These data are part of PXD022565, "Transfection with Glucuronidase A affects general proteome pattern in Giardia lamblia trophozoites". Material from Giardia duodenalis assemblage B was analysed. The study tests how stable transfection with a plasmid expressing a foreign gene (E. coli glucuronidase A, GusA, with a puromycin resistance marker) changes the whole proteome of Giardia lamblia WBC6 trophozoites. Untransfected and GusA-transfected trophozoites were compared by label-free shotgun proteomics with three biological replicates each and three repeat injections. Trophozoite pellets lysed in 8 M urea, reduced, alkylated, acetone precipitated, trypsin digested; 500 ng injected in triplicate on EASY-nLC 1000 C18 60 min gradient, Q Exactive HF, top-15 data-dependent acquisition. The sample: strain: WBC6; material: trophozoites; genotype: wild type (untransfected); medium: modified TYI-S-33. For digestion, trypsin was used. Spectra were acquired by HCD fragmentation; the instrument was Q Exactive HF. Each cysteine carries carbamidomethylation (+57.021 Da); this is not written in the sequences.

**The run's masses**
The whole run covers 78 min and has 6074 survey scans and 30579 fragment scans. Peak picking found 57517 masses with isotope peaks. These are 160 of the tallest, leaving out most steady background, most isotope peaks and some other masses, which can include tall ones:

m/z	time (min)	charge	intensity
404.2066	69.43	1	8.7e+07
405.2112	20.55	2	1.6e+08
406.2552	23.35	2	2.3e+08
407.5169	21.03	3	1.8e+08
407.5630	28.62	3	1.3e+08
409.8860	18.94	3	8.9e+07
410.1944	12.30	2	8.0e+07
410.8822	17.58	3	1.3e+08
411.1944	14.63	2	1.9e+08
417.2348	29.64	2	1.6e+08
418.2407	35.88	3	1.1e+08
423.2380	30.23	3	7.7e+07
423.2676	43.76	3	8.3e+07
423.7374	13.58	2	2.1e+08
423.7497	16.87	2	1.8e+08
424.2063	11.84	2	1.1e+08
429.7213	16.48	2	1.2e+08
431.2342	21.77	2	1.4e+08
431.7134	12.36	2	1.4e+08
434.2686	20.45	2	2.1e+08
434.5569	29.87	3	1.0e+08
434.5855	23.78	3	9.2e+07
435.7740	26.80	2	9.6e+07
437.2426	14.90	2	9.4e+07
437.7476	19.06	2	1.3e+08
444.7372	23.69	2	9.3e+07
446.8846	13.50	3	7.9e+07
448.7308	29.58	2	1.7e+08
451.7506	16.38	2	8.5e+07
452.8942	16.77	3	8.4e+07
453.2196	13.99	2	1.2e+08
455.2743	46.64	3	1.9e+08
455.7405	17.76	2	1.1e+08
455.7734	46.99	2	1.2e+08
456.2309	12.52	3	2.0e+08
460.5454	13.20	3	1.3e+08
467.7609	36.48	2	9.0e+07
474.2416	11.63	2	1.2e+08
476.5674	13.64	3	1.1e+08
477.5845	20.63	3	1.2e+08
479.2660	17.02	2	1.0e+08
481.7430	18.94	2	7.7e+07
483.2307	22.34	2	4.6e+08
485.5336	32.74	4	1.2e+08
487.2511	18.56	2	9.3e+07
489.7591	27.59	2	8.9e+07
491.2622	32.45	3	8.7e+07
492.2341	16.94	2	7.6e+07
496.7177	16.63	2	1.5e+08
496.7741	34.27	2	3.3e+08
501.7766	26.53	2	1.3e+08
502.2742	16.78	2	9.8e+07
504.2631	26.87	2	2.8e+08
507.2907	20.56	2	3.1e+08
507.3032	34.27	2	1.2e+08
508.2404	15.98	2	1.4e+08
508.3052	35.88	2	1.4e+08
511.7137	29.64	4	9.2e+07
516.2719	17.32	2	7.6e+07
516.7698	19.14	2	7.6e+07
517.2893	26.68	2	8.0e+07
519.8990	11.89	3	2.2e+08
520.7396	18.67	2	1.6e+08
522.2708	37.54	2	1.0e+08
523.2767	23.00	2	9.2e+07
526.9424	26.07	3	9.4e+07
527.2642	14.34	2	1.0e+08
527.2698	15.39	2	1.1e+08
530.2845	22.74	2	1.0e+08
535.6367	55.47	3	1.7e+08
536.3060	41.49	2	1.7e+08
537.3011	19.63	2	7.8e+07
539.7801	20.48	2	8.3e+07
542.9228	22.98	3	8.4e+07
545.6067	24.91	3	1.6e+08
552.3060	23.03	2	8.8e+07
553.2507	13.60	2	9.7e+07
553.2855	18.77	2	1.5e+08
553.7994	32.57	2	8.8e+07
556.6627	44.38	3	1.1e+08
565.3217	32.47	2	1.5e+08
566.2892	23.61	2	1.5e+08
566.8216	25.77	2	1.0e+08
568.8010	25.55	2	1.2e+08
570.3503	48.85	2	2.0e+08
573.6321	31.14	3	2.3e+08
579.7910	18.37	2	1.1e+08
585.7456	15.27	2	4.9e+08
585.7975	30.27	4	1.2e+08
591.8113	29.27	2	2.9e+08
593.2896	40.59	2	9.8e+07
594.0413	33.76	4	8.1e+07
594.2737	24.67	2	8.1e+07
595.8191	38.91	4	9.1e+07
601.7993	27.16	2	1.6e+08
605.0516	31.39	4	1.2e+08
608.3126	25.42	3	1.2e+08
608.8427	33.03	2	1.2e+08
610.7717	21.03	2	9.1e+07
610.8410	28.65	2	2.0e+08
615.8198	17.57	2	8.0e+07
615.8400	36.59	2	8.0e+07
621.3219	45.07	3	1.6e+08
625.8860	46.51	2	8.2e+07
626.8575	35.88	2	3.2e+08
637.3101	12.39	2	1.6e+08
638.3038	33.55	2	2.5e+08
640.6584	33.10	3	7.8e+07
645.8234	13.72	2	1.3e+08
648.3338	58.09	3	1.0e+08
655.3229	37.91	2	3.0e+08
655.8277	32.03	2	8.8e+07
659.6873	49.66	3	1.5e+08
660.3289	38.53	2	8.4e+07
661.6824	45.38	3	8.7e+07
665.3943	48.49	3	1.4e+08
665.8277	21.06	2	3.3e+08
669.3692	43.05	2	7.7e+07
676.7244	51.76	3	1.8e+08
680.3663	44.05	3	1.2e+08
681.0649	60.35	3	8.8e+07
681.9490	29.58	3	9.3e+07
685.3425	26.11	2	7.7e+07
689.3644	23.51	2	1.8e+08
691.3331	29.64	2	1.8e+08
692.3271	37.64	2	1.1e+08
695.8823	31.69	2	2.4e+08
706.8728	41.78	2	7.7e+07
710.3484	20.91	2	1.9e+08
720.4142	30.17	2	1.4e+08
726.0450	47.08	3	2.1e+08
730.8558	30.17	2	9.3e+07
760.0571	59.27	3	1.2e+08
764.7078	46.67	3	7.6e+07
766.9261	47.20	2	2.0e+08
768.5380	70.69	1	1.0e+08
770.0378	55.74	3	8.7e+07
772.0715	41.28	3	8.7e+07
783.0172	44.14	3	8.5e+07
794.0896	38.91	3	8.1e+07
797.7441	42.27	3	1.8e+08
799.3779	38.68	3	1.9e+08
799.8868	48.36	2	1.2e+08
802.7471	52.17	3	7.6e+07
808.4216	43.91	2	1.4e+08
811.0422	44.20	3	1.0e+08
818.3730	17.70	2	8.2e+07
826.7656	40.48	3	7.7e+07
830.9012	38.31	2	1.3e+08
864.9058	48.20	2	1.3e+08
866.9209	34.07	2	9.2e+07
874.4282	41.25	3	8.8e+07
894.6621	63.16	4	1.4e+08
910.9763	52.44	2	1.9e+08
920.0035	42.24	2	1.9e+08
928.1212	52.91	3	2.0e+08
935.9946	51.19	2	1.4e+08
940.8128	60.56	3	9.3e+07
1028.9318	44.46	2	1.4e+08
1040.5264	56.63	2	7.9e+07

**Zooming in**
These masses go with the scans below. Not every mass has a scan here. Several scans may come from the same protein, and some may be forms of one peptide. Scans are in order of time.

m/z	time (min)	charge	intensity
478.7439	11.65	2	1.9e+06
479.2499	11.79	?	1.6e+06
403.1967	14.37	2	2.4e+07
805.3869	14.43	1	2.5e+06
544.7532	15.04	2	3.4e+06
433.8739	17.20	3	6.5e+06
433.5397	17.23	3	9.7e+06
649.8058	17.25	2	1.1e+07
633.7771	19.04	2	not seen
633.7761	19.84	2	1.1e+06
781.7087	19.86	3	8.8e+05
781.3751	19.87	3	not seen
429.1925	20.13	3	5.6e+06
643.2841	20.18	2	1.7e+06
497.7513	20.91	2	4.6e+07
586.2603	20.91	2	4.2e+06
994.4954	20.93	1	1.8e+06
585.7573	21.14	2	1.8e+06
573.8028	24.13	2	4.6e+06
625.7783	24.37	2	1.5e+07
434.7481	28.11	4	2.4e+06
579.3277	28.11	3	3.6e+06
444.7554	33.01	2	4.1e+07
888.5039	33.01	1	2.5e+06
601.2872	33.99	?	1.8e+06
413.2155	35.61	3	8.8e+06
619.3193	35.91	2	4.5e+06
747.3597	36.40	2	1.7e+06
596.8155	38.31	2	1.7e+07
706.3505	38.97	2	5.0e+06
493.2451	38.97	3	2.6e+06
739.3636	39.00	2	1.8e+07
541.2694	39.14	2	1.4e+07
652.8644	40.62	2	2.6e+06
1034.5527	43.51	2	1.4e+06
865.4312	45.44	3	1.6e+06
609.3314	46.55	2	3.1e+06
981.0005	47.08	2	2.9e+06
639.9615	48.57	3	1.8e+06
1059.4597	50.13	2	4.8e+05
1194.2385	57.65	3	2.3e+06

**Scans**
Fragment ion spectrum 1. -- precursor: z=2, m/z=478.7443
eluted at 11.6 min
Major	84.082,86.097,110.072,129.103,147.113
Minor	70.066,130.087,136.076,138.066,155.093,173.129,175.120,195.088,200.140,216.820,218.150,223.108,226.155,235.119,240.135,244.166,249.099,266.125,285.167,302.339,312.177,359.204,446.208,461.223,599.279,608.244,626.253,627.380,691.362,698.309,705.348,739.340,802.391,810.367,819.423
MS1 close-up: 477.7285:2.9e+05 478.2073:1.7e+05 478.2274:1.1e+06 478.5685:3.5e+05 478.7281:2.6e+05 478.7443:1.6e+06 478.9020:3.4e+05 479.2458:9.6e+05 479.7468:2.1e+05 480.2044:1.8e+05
Best candidate: HQDSSALAK, 99%
Labelled peaks: imm(K-NH3) at 84.08; imm(L/I) at 86.10; imm(H) at 110.07; y1-H2O at 129.10; y1-NH3 at 130.09; y1 at 147.11; y2-H2O at 200.14; y2 at 218.15; b2-NH3 at 249.10; b2 at 266.13; b6-H2O at 608.24; b6 at 626.25; y7 at 691.36; b7 at 739.34; y8-NH3 at 802.39; b8 at 810.37; y8 at 819.42

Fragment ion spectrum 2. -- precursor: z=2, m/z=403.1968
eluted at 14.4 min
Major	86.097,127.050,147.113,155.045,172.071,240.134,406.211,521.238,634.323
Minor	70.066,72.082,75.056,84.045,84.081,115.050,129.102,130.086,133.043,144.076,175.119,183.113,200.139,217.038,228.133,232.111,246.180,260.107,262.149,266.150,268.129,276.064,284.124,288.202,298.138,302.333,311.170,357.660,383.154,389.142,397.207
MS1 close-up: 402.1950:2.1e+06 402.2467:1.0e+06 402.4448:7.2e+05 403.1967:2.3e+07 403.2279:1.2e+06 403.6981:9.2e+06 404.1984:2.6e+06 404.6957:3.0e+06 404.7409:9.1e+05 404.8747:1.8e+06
Best candidate: GNLDCVK, 99%
Protein: Protein 21.1 (QR46_3980, A0A132NQP7)
Labelled peaks: imm(V) at 72.08; imm(K-NH3) at 84.08; imm(L/I) at 86.10; y1-H2O at 129.10; y1-NH3 at 130.09; imm(C(cam)) at 133.04; a2 at 144.08; y1 at 147.11; b2-NH3 at 155.05; b2 at 172.07; int(NL-CO) at 200.14; int(NL) at 228.13; int(CV-CO) at 232.11; y2 at 246.18; int(CV) at 260.11; b3-NH3 at 268.13; int(DC) at 276.06; b4-NH3 at 383.15; y3 at 406.21; y4 at 521.24; y5 at 634.32

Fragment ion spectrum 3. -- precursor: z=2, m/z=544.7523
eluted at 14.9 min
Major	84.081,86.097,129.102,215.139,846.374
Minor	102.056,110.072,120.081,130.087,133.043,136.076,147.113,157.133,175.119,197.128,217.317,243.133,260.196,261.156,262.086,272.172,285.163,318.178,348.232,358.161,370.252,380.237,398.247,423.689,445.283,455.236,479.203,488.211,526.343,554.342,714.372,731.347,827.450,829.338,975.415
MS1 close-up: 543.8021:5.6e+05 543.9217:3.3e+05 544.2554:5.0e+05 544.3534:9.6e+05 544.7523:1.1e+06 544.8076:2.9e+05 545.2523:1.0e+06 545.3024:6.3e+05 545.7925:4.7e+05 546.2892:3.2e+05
Best candidate: IEDFEHNGK, 99%
Labelled peaks: imm(K-NH3) at 84.08; imm(L/I) at 86.10; imm(E) at 102.06; imm(H) at 110.07; imm(F) at 120.08; y1-H2O at 129.10; y1-NH3 at 130.09; y1 at 147.11; a2 at 215.14; b2 at 243.13; y3 at 318.18; b3 at 358.16; y7++ at 423.69; y4 at 455.24; y8-H2O++ at 479.20; y8++ at 488.21; y6 at 731.35; y7 at 846.37; y8 at 975.42

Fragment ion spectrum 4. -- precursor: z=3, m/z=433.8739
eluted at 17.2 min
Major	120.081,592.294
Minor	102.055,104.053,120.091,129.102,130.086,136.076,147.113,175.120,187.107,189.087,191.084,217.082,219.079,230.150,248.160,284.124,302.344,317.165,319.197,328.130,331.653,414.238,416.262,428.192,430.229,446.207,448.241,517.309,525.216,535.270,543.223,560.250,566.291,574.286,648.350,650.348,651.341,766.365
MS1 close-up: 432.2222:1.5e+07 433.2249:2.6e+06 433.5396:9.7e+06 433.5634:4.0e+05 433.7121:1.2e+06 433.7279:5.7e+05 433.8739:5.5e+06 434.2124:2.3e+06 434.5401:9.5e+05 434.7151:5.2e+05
Best candidate: KGMENFGSEATK via the M+1 peak, 99%
Protein: Protein 21.1 (QR46_3980, A0A132NQP7)
Labelled peaks: imm(E) at 102.06; imm(M) at 104.05; imm(F) at 120.08; y1-H2O at 129.10; y1-NH3 at 130.09; y1 at 147.11; int(SE-CO) at 189.09; int(SE) at 217.08; y2-H2O at 230.15; y2 at 248.16; b3 at 317.17; y3 at 319.20; b4-H2O at 428.19; y4-H2O at 430.23; b4 at 446.21; y4 at 448.24; y5 at 535.27; b5-NH3 at 543.22; b5 at 560.25; y6-H2O at 574.29; y6 at 592.29

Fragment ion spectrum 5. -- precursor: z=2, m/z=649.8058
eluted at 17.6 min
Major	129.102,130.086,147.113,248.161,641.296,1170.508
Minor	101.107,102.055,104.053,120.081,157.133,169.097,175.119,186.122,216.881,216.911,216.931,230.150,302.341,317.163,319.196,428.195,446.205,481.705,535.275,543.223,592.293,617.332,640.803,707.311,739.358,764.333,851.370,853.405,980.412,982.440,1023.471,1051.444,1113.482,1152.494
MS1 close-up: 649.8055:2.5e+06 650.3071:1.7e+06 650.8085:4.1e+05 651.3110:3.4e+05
Best candidate: KGMENFGSEATK, 99%
Protein: Protein 21.1 (QR46_3980, A0A132NQP7)
Labelled peaks: a1 at 101.11; imm(E) at 102.06; imm(M) at 104.05; imm(F) at 120.08; y1-H2O at 129.10; y1-NH3 at 130.09; y1 at 147.11; b2-NH3 at 169.10; b2 at 186.12; y2-H2O at 230.15; y2 at 248.16; b3 at 317.16; y3 at 319.20; b4-H2O at 428.20; b4 at 446.21; b9-H2O++ at 481.71; y5 at 535.28; b5-NH3 at 543.22; y6 at 592.29; parent-H2O++ at 640.80; parent-NH3++ at 641.30; b6 at 707.31; y7 at 739.36; b7 at 764.33; b8 at 851.37; y8 at 853.41; b9 at 980.41; y9 at 982.44; b10 at 1051.44; y10 at 1113.48; b11 at 1152.49; y11 at 1170.51

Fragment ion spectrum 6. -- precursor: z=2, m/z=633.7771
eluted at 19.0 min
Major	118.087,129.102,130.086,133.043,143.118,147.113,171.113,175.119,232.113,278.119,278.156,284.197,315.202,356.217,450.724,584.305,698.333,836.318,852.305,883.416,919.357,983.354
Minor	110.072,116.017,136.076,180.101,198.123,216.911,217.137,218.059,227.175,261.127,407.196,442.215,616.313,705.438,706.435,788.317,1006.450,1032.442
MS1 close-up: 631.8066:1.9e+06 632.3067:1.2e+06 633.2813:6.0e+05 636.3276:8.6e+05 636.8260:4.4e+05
Best candidate: AVIM(+15.99)NDDDMAR, 60% / AVIMNDDDM(+15.99)AR, 30%
Protein: Protein 21.1 (QR46_3980, A0A132NQP7)
Labelled peaks for the leading candidate: a2 at 143.12; b2 at 171.11; y1 at 175.12; b3 at 284.20; y7 at 836.32; y8-CH4SO at 919.36; y8 at 983.35; y9-CH4SO at 1032.44

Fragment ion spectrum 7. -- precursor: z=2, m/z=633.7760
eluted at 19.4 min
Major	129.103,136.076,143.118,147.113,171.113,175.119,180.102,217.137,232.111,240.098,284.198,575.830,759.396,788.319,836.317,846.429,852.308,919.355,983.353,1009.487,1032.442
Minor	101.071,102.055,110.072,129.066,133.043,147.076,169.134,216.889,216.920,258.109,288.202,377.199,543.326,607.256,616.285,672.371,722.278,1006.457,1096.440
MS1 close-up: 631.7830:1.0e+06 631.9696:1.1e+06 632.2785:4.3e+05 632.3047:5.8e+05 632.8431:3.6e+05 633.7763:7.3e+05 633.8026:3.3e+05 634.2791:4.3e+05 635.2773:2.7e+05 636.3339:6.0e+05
Best candidate: AVIM(+15.99)NDDDMAR, 99%
Protein: Protein 21.1 (QR46_3980, A0A132NQP7)
Labelled peaks: a2 at 143.12; b2 at 171.11; y1 at 175.12; b3 at 284.20; y3 at 377.20; y5 at 607.26; y6 at 722.28; y7 at 836.32; y8-CH4SO at 919.36; y8 at 983.35; y9-CH4SO at 1032.44; y9 at 1096.44

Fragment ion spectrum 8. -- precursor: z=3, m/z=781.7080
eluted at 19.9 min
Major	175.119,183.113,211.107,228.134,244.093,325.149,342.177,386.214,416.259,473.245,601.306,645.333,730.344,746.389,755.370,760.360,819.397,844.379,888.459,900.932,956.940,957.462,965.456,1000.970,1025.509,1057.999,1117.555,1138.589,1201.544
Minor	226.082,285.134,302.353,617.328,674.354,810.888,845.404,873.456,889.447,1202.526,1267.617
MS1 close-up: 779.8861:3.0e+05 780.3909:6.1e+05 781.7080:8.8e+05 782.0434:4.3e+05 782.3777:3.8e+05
Best candidate: LNNAEYQNQELHKDNDQIR via the M+1 peak, 99%
Labelled peaks: y1 at 175.12; b2-NH3 at 211.11; b2 at 228.13; int(DQ) at 244.09; b3-NH3 at 325.15; b3 at 342.18; y3 at 416.26; y5 at 645.33; y12++ at 755.37; y6 at 760.36; y13-NH3++ at 810.89; y13++ at 819.40; y7 at 888.46; y14++ at 900.93; y15-NH3++ at 956.94; y15++ at 965.46; y16++ at 1000.97; y8 at 1025.51; y17++ at 1058.00; y9 at 1138.59; y10 at 1267.62

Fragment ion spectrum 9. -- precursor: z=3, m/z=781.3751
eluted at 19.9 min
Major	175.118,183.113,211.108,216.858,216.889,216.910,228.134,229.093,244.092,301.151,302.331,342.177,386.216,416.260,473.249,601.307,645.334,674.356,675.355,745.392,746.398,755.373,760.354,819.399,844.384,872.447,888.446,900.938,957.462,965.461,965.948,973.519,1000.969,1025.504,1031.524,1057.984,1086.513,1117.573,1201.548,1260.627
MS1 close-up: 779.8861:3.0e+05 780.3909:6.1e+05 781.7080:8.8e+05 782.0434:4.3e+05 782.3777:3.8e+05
Best candidate: LNNAEYQNQELHKDNDQIR, 99%
Labelled peaks: y1 at 175.12; b2-NH3 at 211.11; b2 at 228.13; int(NN) at 229.09; int(DQ) at 244.09; b3 at 342.18; y3 at 416.26; y5 at 645.33; y12++ at 755.37; y6 at 760.35; y13++ at 819.40; y7 at 888.45; y14++ at 900.94; y15++ at 965.46; y16++ at 1000.97; y8 at 1025.50; y17++ at 1057.98

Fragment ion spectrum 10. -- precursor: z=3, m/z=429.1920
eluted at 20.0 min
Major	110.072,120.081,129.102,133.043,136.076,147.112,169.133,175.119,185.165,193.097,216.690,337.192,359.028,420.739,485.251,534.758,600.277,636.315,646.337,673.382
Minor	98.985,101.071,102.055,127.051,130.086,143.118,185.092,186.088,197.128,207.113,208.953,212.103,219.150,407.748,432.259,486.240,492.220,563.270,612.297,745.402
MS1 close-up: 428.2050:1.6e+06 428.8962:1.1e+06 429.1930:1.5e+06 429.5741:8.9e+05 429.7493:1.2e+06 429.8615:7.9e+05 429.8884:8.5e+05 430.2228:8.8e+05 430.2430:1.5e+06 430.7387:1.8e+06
Best candidate: CGPNEKDYFR, 99%
Labelled peaks: imm(E) at 102.06; imm(F) at 120.08; a1 at 133.04; imm(Y) at 136.08; y1 at 175.12; y3 at 485.25; y8++ at 534.76; y9++ at 563.27; y4 at 600.28

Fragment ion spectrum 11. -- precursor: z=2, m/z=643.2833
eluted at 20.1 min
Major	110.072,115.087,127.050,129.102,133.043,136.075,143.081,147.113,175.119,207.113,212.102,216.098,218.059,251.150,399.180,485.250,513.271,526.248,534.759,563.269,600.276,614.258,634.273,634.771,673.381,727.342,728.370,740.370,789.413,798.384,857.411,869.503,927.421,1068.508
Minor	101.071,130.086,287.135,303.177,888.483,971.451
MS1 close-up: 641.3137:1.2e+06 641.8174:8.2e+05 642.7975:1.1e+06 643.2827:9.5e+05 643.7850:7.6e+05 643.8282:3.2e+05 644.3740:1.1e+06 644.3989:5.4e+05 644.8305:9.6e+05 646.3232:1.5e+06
The same neutral mass as scan 10, at another charge and at about the same time. Recurring here: scan 10's y1, y3, y4, y8++ and y9++.
Best candidate: CGPNEKDYFR, 99%
Labelled peaks: a1 at 133.04; imm(Y) at 136.08; y1 at 175.12; int(PN) at 212.10; b2 at 218.06; y3 at 485.25; y8-NH3++ at 526.25; y8++ at 534.76; y9++ at 563.27; y4 at 600.28; parent-H2O++ at 634.27; parent-NH3++ at 634.77; y5 at 728.37; y6 at 857.41; y7 at 971.45; y8 at 1068.51
Further peaks fit a co-eluting peptide: AASQEALSCYGK, 2+, precursor 642.80. Ions: b2 at 143.08; y1 at 147.11; y5 at 614.26; y6 at 727.34; y7 at 798.38; y8 at 927.42

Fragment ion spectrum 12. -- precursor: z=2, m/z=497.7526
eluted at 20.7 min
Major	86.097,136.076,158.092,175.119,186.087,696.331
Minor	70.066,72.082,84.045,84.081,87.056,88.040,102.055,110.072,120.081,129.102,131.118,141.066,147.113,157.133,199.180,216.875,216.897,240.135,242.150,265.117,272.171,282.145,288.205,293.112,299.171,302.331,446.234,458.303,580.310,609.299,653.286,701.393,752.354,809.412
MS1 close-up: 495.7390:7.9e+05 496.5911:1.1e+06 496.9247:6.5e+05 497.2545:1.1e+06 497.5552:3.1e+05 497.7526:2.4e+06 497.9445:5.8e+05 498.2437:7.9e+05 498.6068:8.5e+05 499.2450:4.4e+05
Best candidate: NALSYAAER, 99%
Protein: Protein 21.1 (QR46_3980, A0A132NQP7)
Labelled peaks: imm(E-H2O) at 84.05; imm(L/I) at 86.10; a1 at 87.06; imm(E) at 102.06; imm(Y) at 136.08; a2 at 158.09; y1 at 175.12; b2 at 186.09; b3-NH3 at 282.15; b3 at 299.17; y4 at 446.23; y5 at 609.30; y6 at 696.33; y7 at 809.41

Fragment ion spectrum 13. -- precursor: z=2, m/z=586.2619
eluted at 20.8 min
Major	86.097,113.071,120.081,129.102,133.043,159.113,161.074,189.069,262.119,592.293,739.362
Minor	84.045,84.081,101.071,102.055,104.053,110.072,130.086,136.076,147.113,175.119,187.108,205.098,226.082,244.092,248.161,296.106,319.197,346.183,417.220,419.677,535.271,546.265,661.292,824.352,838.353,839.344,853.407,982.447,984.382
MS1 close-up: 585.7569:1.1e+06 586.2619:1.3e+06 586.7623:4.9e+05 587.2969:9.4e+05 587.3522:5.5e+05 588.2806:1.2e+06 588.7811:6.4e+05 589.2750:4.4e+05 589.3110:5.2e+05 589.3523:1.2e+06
Best candidate: GMENFGSEATK via the M+1 peak, 99%
Protein: Protein 21.1 (QR46_3980, A0A132NQP7)
Labelled peaks: imm(E-H2O) at 84.05; imm(K-NH3) at 84.08; imm(E) at 102.06; imm(M) at 104.05; imm(F) at 120.08; y1-H2O at 129.10; y1-NH3 at 130.09; y1 at 147.11; a2 at 161.07; b2 at 189.07; y2 at 248.16; y3 at 319.20; y5 at 535.27; y6 at 592.29; y7 at 739.36; y8 at 853.41; y9 at 982.45

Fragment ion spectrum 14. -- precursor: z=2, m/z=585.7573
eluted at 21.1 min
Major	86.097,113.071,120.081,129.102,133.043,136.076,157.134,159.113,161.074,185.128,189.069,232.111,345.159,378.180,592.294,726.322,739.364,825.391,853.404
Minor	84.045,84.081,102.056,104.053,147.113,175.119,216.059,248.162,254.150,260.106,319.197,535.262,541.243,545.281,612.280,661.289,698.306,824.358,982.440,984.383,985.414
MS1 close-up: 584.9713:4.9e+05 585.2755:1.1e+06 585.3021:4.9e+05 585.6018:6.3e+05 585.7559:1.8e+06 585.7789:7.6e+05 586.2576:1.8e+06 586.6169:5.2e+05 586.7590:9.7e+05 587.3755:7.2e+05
Compared with scan 5, the neutral mass is about 128.10 Da lighter. Shared peaks include scan 5's y1, y2, y3, y6, y7, y8 and y9. Shifted by that mass: that scan's b3 to 189.07 (b2 here).
Best candidate: GMENFGSEATK, 99%
Protein: Protein 21.1 (QR46_3980, A0A132NQP7)
Labelled peaks: imm(E-H2O) at 84.05; imm(K-NH3) at 84.08; imm(E) at 102.06; imm(M) at 104.05; imm(F) at 120.08; y1-H2O at 129.10; y1 at 147.11; a2 at 161.07; b2 at 189.07; y2 at 248.16; y3 at 319.20; y6 at 592.29; y7 at 739.36; y8 at 853.40; y9 at 982.44
Further peaks fit a co-eluting peptide: LACVNAYCAK, 2+, precursor 585.27. Ions: b2 at 185.13; b3 at 345.16; y3 at 378.18; y4 at 541.24; y5 at 612.28; y6 at 726.32; y7 at 825.39

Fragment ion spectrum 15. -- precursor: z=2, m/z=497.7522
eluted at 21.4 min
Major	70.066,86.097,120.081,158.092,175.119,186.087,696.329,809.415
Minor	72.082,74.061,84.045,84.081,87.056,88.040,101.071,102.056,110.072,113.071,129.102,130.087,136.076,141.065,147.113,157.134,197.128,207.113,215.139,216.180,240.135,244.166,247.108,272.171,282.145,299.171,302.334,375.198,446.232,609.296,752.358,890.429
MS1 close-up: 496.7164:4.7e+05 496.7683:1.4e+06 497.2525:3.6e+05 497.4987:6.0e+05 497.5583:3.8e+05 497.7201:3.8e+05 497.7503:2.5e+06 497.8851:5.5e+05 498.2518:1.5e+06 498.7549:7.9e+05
The same precursor as scan 12. The peaks in common include that scan's b2, b3, y1, y4, y5, y6 and y7.
Best candidate: NALSYAAER, 99%
Protein: Protein 21.1 (QR46_3980, A0A132NQP7)
Labelled peaks: imm(E-H2O) at 84.05; imm(L/I) at 86.10; a1 at 87.06; imm(E) at 102.06; imm(Y) at 136.08; a2 at 158.09; y1 at 175.12; b2 at 186.09; b3-NH3 at 282.15; b3 at 299.17; y3 at 375.20; y4 at 446.23; y5 at 609.30; y6 at 696.33; y7 at 809.42

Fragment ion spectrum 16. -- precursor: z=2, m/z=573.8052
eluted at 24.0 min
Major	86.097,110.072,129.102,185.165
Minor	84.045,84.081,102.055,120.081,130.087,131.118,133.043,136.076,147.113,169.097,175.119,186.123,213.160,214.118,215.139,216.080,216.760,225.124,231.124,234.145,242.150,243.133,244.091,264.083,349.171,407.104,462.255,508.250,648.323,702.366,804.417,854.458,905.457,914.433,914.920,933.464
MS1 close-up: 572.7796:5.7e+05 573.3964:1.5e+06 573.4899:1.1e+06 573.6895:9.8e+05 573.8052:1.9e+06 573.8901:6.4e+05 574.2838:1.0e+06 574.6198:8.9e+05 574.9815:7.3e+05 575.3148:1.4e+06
Best candidate: LQTGVADLDSK, 99%
Labelled peaks: imm(Q-NH3) at 84.05; imm(K-NH3) at 84.08; imm(L/I) at 86.10; y1-H2O at 129.10; y1-NH3 at 130.09; y1 at 147.11; b2-NH3 at 225.12; y2 at 234.15; b2 at 242.15; y3 at 349.17; y4 at 462.26; y10-H2O++ at 508.25; y6 at 648.32; y8 at 804.42; y9 at 905.46

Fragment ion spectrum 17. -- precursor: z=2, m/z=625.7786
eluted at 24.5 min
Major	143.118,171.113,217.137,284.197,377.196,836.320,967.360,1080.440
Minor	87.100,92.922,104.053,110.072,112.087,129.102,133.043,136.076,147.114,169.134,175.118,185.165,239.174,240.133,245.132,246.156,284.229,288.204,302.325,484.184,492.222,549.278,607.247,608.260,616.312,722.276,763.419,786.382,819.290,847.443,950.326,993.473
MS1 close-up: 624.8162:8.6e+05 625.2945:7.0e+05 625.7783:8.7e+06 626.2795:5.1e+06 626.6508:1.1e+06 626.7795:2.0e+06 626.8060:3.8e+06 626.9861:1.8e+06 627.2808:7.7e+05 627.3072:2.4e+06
Compared with scan 7, this peptide measures about 15.99 Da lighter. Recurring here: scan 7's b2, b3, y1, y3, y5, y6 and y7. Shifted by that mass: that scan's y8 to 967.36, y9 to 1080.44.
Best candidate: AVIMNDDDMAR, 99%
Protein: Protein 21.1 (QR46_3980, A0A132NQP7)
Labelled peaks: imm(M) at 104.05; imm(R-NH3) at 112.09; a2 at 143.12; b2 at 171.11; y1 at 175.12; int(IM-CO) at 217.14; int(IM) at 245.13; y2 at 246.16; b3 at 284.20; y3 at 377.20; y8++ at 484.18; y4 at 492.22; y5 at 607.25; y6 at 722.28; y7-NH3 at 819.29; y7 at 836.32; y8-NH3 at 950.33; y8 at 967.36; y9 at 1080.44

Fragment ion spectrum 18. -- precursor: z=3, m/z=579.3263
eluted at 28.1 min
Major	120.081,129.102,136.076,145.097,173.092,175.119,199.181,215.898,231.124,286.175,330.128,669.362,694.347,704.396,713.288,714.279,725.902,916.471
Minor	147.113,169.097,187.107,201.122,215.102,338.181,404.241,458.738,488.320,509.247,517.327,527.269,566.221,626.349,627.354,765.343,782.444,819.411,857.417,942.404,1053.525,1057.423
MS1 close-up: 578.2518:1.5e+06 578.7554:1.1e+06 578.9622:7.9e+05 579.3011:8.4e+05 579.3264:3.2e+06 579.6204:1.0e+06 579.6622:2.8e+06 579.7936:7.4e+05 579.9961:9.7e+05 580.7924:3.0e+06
Best candidate: TALIGVKHPDTDTVIR, 99%
Labelled peaks: a2 at 145.10; b2 at 173.09; y1 at 175.12; int(TV) at 201.12; b3 at 286.18; y8++ at 458.74; y4 at 488.32; y9++ at 527.27; y12++ at 669.36; y6 at 704.40; y13++ at 725.90; y14++ at 782.44; y7 at 819.41; y8 at 916.47; y9 at 1053.53

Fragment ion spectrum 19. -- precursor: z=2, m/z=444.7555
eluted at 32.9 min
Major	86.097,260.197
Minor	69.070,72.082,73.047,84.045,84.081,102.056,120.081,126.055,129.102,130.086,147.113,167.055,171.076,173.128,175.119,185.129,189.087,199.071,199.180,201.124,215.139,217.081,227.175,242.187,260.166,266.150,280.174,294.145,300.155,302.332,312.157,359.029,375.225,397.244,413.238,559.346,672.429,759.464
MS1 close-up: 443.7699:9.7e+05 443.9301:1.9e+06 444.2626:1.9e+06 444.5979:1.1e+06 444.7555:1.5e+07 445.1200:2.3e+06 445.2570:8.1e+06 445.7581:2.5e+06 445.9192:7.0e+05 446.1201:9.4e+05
Best candidate: ESLIADLK, 98%
Labelled peaks: imm(E-H2O) at 84.05; imm(K-NH3) at 84.08; imm(L/I) at 86.10; a1 at 102.06; y1-H2O at 129.10; y1-NH3 at 130.09; y1 at 147.11; int(SL-CO) at 173.13; int(IA) at 185.13; a2 at 189.09; b2-H2O at 199.07; int(LI-CO) at 199.18; int(SL) at 201.12; b2 at 217.08; int(LI) at 227.18; y2-H2O at 242.19; y2 at 260.20; y5++ at 280.17; int(IAD) at 300.16; b3-H2O at 312.16; y3 at 375.23; int(LIAD) at 413.24; y5 at 559.35; y6 at 672.43; y7 at 759.46

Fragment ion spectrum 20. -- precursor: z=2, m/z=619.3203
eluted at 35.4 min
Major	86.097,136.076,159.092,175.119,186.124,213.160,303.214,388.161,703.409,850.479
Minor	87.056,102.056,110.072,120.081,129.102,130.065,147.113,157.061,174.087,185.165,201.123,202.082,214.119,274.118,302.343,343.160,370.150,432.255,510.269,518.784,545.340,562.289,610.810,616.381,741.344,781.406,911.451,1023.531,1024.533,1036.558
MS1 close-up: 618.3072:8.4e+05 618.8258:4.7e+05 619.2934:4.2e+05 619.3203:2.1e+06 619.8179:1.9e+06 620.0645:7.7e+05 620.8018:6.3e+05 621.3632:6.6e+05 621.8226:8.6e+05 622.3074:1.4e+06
Best candidate: NSWFSAIEKR, 99%
Protein: Protein 21.1 (QR46_3980, A0A132NQP7)
Labelled peaks: imm(L/I) at 86.10; a1 at 87.06; imm(E) at 102.06; imm(F) at 120.08; imm(W) at 159.09; a2 at 174.09; y1 at 175.12; b2 at 202.08; int(SW) at 274.12; y2 at 303.21; b3-H2O at 370.15; b3 at 388.16; y3 at 432.26; y8-NH3++ at 510.27; y8++ at 518.78; y4 at 545.34; parent-NH3++ at 610.81; y5 at 616.38; y6 at 703.41; y7 at 850.48; y8 at 1036.56

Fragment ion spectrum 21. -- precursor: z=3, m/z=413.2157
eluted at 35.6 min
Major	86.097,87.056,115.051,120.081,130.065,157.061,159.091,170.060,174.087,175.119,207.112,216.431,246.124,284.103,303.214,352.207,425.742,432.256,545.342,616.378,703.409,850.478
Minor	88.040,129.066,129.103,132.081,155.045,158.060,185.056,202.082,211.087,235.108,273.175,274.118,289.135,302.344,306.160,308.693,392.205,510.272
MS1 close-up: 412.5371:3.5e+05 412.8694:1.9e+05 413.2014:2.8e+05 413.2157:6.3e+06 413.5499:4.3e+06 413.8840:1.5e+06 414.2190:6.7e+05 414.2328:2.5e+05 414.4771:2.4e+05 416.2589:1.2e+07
Same neutral mass as scan 20, at another charge and at about the same time. Shared peaks include that scan's b2, y1, y2, y3, y4, y5, y6 and y7.
Best candidate: NSWFSAIEKR, 99%
Protein: Protein 21.1 (QR46_3980, A0A132NQP7)
Labelled peaks: imm(L/I) at 86.10; a1 at 87.06; imm(F) at 120.08; imm(W) at 159.09; a2 at 174.09; y1 at 175.12; b2-NH3 at 185.06; b2 at 202.08; int(FS-CO) at 207.11; int(FS) at 235.11; int(SW-CO) at 246.12; y4++ at 273.18; int(SW) at 274.12; y2 at 303.21; y5++ at 308.69; y6++ at 352.21; y7++ at 425.74; y3 at 432.26; y8-NH3++ at 510.27; y4 at 545.34; y5 at 616.38; y6 at 703.41; y7 at 850.48

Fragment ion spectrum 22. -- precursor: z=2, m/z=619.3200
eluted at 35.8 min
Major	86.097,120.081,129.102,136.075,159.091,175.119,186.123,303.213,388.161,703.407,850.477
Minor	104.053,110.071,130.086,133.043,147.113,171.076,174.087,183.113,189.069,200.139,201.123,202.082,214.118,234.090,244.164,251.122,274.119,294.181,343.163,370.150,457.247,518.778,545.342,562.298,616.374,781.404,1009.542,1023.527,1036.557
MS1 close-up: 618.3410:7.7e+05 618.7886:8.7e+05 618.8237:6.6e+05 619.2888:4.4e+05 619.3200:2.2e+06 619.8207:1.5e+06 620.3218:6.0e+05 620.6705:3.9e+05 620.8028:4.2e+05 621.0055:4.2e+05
The same neutral mass as scan 21, at another charge and at about the same time. Shared peaks include scan 21's b2, y1, y2, y4, y5, y6 and y7.
Best candidate: NSWFSAIEKR, 99%
Protein: Protein 21.1 (QR46_3980, A0A132NQP7)
Labelled peaks: imm(L/I) at 86.10; imm(F) at 120.08; imm(W) at 159.09; a2 at 174.09; y1 at 175.12; b2 at 202.08; int(SW) at 274.12; y2 at 303.21; b3-H2O at 370.15; b3 at 388.16; y8++ at 518.78; y4 at 545.34; y9++ at 562.30; y5 at 616.37; y6 at 703.41; y7 at 850.48; y8 at 1036.56

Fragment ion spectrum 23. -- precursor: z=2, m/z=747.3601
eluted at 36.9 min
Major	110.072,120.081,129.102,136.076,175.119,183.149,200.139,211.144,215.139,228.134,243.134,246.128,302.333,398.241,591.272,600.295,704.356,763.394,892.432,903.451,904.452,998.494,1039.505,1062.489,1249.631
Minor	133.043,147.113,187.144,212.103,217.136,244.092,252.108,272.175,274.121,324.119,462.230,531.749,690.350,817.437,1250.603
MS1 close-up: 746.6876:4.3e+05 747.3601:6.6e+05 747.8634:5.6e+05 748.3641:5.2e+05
Best candidate: LTDAEM(+15.99)LLETGER, 99%
Protein: Protein 21.1 (QR46_3980, A0A132NQP7)
Labelled peaks: y1 at 175.12; a2 at 187.14; b2 at 215.14; y4 at 462.23; y5 at 591.27; y6 at 704.36; y7 at 817.44; b8 at 903.45

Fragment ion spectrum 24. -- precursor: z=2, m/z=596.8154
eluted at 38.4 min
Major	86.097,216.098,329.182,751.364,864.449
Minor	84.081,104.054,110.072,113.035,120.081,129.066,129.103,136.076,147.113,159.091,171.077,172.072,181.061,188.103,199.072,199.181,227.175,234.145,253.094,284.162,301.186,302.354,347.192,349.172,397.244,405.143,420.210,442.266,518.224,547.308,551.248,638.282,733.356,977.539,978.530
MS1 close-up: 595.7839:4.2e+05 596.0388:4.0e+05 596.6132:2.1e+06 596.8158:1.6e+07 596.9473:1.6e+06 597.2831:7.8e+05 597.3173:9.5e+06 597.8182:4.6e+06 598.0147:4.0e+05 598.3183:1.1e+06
Best candidate: TNLILSMADSK, 99%
Protein: Protein 21.1 (QR46_3980, A0A132NQP7)
Labelled peaks: imm(K-NH3) at 84.08; imm(L/I) at 86.10; imm(M) at 104.05; y1-H2O at 129.10; y1 at 147.11; a2 at 188.10; b2-NH3 at 199.07; int(LI-CO) at 199.18; b2 at 216.10; int(LI) at 227.18; y2 at 234.15; a3 at 301.19; b3 at 329.18; y3 at 349.17; int(SMAD) at 405.14; y4 at 420.21; b4 at 442.27; y5 at 551.25; y6 at 638.28; y7-H2O at 733.36; y7 at 751.36; y8 at 864.45; y9 at 977.54

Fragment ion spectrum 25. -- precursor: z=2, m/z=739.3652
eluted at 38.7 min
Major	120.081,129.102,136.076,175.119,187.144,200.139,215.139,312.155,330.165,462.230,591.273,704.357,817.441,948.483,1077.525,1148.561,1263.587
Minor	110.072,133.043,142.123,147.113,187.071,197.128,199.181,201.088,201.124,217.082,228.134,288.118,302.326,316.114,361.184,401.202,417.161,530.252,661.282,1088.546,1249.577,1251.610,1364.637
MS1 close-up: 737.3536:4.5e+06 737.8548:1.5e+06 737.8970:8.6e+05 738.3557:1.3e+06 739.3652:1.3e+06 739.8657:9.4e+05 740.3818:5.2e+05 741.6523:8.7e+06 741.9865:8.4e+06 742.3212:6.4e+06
Compared with scan 23, this peptide measures about 15.99 Da lighter. Shared peaks include scan 23's b2, y1, y4, y5, y6 and y7.
Best candidate: LTDAEMLLETGER, 99%
Protein: Protein 21.1 (QR46_3980, A0A132NQP7)
Labelled peaks: y1 at 175.12; int(DA) at 187.07; a2 at 187.14; b2-H2O at 197.13; int(AE) at 201.09; b2 at 215.14; int(TD) at 217.08; int(TDA) at 288.12; b3-H2O at 312.16; int(DAE) at 316.11; b3 at 330.17; y3 at 361.18; b4 at 401.20; int(TDAE) at 417.16; y4 at 462.23; y5 at 591.27; b6 at 661.28; y6 at 704.36; y7 at 817.44; y8 at 948.48; y9 at 1077.53; y10 at 1148.56; y11 at 1263.59; y12 at 1364.64

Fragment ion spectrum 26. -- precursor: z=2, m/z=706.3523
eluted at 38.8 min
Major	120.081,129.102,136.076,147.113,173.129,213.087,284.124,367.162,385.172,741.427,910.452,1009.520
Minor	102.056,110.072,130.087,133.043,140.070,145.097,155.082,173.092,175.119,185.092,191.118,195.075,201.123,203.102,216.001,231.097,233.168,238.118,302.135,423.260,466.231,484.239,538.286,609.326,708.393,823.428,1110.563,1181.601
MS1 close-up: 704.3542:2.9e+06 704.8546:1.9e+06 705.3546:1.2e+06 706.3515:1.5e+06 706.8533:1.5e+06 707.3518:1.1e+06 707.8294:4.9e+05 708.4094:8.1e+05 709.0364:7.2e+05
Best candidate: ETATVSDVADYLK, 99%
Labelled peaks: a1 at 102.06; y1-H2O at 129.10; y1-NH3 at 130.09; imm(Y) at 136.08; int(TA-CO) at 145.10; y1 at 147.11; int(TA-H2O) at 155.08; int(TA) at 173.09; int(TV-CO) at 173.13; int(TV) at 201.12; a2 at 203.10; b2-H2O at 213.09; b2 at 231.10; b3-H2O at 284.12; b3 at 302.14; b4-H2O at 385.17; y3 at 423.26; b5-H2O at 484.24; y4 at 538.29; y5 at 609.33; y6 at 708.39; y8 at 910.45; y9 at 1009.52; y10 at 1110.56; y11 at 1181.60

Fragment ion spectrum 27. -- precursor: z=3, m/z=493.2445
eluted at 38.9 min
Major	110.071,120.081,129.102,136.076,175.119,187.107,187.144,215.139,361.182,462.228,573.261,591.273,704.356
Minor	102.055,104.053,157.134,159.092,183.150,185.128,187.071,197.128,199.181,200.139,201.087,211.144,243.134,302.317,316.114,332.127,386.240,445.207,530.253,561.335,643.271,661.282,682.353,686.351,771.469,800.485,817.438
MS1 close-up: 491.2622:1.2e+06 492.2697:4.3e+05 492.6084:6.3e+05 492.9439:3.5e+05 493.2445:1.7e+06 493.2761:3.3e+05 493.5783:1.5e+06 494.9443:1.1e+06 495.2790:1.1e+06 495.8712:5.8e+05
Same neutral mass as scan 25, in a different charge state and at about the same time. Recurring here: that scan's b2, b6, y1, y3, y4, y5, y6 and y7.
Best candidate: LTDAEMLLETGER, 99%
Protein: Protein 21.1 (QR46_3980, A0A132NQP7)
Labelled peaks: imm(E) at 102.06; imm(M) at 104.05; y1 at 175.12; int(DA) at 187.07; a2 at 187.14; b2-H2O at 197.13; int(AE) at 201.09; b2 at 215.14; int(LE) at 243.13; int(DAE) at 316.11; int(AEM) at 332.13; y3 at 361.18; y4-NH3 at 445.21; y4 at 462.23; y5-H2O at 573.26; y5 at 591.27; b6-H2O at 643.27; b6 at 661.28; y6-H2O at 686.35; y6 at 704.36; y7 at 817.44

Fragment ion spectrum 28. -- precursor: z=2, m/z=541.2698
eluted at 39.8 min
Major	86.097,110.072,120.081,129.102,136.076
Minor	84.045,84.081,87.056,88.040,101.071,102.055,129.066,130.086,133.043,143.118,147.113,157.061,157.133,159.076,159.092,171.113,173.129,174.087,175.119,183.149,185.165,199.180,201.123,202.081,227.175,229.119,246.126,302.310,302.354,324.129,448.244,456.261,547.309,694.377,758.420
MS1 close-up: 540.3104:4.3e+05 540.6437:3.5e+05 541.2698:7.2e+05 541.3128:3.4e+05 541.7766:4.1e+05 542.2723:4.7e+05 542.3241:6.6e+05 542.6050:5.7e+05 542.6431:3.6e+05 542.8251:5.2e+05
Relative to scan 21, the neutral mass is about 156.10 Da lighter. The peaks in common include that scan's b2. Moved by the same mass: that scan's y2 to 147.11 (y1 here), y6 to 547.31 (y5 here), y7 to 694.38 (y6 here).
Best candidate: NSWFSAIEK, 99%
Protein: Protein 21.1 (QR46_3980, A0A132NQP7)
Labelled peaks: imm(E-H2O) at 84.05; imm(K-NH3) at 84.08; imm(L/I) at 86.10; a1 at 87.06; imm(E) at 102.06; imm(F) at 120.08; y1-H2O at 129.10; y1-NH3 at 130.09; y1 at 147.11; int(SA) at 159.08; imm(W) at 159.09; a2 at 174.09; b2 at 202.08; y5 at 547.31; y6 at 694.38

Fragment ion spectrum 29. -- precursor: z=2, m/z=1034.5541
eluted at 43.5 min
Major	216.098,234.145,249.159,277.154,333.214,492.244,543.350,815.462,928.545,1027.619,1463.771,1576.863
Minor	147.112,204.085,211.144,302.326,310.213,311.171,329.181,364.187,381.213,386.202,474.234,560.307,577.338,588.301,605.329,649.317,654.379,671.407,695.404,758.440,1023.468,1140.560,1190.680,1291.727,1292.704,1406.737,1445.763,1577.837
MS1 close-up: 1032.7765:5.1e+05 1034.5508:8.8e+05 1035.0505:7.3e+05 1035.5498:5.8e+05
Best candidate: YLSQIGDTYVLGSQPIVSK, 99%
Labelled peaks: y1 at 147.11; int(PI) at 211.14; int(SQ) at 216.10; y2 at 234.15; a2 at 249.16; b2 at 277.15; int(PIV) at 310.21; int(LSQ-H2O) at 311.17; int(LSQ) at 329.18; y3 at 333.21; b3 at 364.19; int(SQIG) at 386.20; b4-H2O at 474.23; b4 at 492.24; y5 at 543.35; a5 at 577.34; b5-NH3 at 588.30; b5 at 605.33; y6-NH3 at 654.38; y6 at 671.41; y7 at 758.44; y8 at 815.46; y9 at 928.55; b9-H2O at 1023.47; y10 at 1027.62; b10 at 1140.56; y11 at 1190.68; y12 at 1291.73; y13 at 1406.74; y14-H2O at 1445.76; y14 at 1463.77; y15 at 1576.86

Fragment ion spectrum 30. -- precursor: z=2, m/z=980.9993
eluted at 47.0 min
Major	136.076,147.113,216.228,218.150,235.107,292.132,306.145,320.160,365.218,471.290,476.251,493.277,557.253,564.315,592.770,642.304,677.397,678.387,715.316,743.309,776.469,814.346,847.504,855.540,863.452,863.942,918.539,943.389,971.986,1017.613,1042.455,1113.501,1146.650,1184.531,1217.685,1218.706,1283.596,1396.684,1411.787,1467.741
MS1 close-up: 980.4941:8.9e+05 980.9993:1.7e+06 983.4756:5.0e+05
Best candidate: YAAENGHAEVAAVLAQFAK via the M+1 peak, 99%
Protein: Protein 21.1 (QR46_3980, A0A132NQP7)
Labelled peaks: imm(Y) at 136.08; y1 at 147.11; y2 at 218.15; b2 at 235.11; b3 at 306.15; y3 at 365.22; y4-NH3 at 476.25; y4 at 493.28; b11++ at 557.25; y5 at 564.32; b12++ at 592.77; b13++ at 642.30; y6 at 677.40; a7 at 715.32; b7 at 743.31; y7 at 776.47; b8 at 814.35; y8 at 847.50; y17++ at 863.45; y9 at 918.54; b9 at 943.39; parent-NH3++ at 971.99; y10 at 1017.61; b10 at 1042.46; b11 at 1113.50; y11 at 1146.65; b12 at 1184.53; y12 at 1217.69; b13 at 1283.60; b14 at 1396.68

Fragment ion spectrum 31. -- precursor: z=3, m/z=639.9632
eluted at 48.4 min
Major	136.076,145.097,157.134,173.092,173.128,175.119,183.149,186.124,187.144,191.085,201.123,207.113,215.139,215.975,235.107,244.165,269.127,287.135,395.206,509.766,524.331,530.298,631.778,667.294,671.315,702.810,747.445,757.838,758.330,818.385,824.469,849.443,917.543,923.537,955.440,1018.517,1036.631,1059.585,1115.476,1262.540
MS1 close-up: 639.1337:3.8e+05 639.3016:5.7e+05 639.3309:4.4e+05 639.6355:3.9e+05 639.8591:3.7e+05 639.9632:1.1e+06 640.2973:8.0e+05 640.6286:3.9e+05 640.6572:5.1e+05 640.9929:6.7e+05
Best candidate: TAGSIAGVCEVCQAGYFK, 20% / PTSTTGSVCDSCGSKFVK, 10%
Labelled peaks for the leading candidate: imm(Y) at 136.08; a2 at 145.10; b2 at 173.09; y8-NH3 at 955.44

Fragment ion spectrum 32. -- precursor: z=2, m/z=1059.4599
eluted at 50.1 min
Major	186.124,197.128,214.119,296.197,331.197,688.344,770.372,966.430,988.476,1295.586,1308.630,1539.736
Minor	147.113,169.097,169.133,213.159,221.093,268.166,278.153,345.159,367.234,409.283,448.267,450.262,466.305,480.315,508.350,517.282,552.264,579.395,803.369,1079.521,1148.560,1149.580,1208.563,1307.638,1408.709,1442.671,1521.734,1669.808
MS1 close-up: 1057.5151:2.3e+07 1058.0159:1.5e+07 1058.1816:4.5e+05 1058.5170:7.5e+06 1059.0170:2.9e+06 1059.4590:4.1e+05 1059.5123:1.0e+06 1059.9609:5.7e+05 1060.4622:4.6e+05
Best candidate: NVMDDTFSELYDGNWPSK, 99%
Labelled peaks: y1 at 147.11; a2 at 186.12; b2 at 214.12; y3 at 331.20; b3 at 345.16; y4 at 517.28; y6 at 688.34; y7 at 803.37; y8 at 966.43; y9 at 1079.52; y10 at 1208.56; y11 at 1295.59; y12 at 1442.67

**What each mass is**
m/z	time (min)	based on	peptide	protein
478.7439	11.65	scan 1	HQDSSALAK	-
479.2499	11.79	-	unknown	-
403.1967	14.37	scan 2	GNLDCVK	Protein 21.1 (A0A132NQP7)
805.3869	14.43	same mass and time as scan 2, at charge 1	GNLDCVK	Protein 21.1 (A0A132NQP7)
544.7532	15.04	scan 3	IEDFEHNGK	-
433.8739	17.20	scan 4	KGMENFGSEATK via the M+1 peak	Protein 21.1 (A0A132NQP7)
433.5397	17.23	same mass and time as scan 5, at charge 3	KGMENFGSEATK	Protein 21.1 (A0A132NQP7)
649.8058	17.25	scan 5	KGMENFGSEATK	Protein 21.1 (A0A132NQP7)
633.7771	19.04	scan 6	AVIM(+15.99)NDDDMAR (site uncertain)	Protein 21.1 (A0A132NQP7)
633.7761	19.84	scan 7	AVIM(+15.99)NDDDMAR	Protein 21.1 (A0A132NQP7)
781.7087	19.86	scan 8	LNNAEYQNQELHKDNDQIR via the M+1 peak	-
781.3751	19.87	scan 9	LNNAEYQNQELHKDNDQIR	-
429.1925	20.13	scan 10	CGPNEKDYFR	-
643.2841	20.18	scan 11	CGPNEKDYFR	-
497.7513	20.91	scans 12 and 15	NALSYAAER	Protein 21.1 (A0A132NQP7)
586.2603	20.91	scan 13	GMENFGSEATK via the M+1 peak	Protein 21.1 (A0A132NQP7)
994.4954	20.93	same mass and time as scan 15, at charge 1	NALSYAAER	Protein 21.1 (A0A132NQP7)
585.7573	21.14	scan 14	GMENFGSEATK	Protein 21.1 (A0A132NQP7)
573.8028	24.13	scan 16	LQTGVADLDSK	-
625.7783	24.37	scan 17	AVIMNDDDMAR	Protein 21.1 (A0A132NQP7)
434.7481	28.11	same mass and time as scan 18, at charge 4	TALIGVKHPDTDTVIR	-
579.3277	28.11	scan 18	TALIGVKHPDTDTVIR	-
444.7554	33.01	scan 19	ESLIADLK	-
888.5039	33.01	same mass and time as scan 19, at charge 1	ESLIADLK	-
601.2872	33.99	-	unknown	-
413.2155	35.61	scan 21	NSWFSAIEKR	Protein 21.1 (A0A132NQP7)
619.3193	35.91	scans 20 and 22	NSWFSAIEKR	Protein 21.1 (A0A132NQP7)
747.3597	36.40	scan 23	LTDAEM(+15.99)LLETGER	Protein 21.1 (A0A132NQP7)
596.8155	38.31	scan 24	TNLILSMADSK	Protein 21.1 (A0A132NQP7)
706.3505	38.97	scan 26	ETATVSDVADYLK	-
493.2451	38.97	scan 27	LTDAEMLLETGER	Protein 21.1 (A0A132NQP7)
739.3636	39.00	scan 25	LTDAEMLLETGER	Protein 21.1 (A0A132NQP7)
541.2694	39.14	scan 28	NSWFSAIEK	Protein 21.1 (A0A132NQP7)
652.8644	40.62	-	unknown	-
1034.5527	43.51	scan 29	YLSQIGDTYVLGSQPIVSK	-
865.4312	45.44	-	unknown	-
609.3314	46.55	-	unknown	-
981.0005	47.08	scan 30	YAAENGHAEVAAVLAQFAK via the M+1 peak	Protein 21.1 (A0A132NQP7)
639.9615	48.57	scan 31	TAGSIAGVCEVCQAGYFK (only a guess)	-
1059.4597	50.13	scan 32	NVMDDTFSELYDGNWPSK	-
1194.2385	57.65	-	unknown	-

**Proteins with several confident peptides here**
- Scans 2, 4, 5, 6, 7, 12, 13, 14, 15, 17, 20, 21, 22, 23, 24, 25, 27, 28 and 30: 10 peptides of Protein 21.1 (QR46_3980, A0A132NQP7). These scans cover residues 8-17, 44-54, 133-148, 167-185, 224-235 and 305-328 of its 330 residues.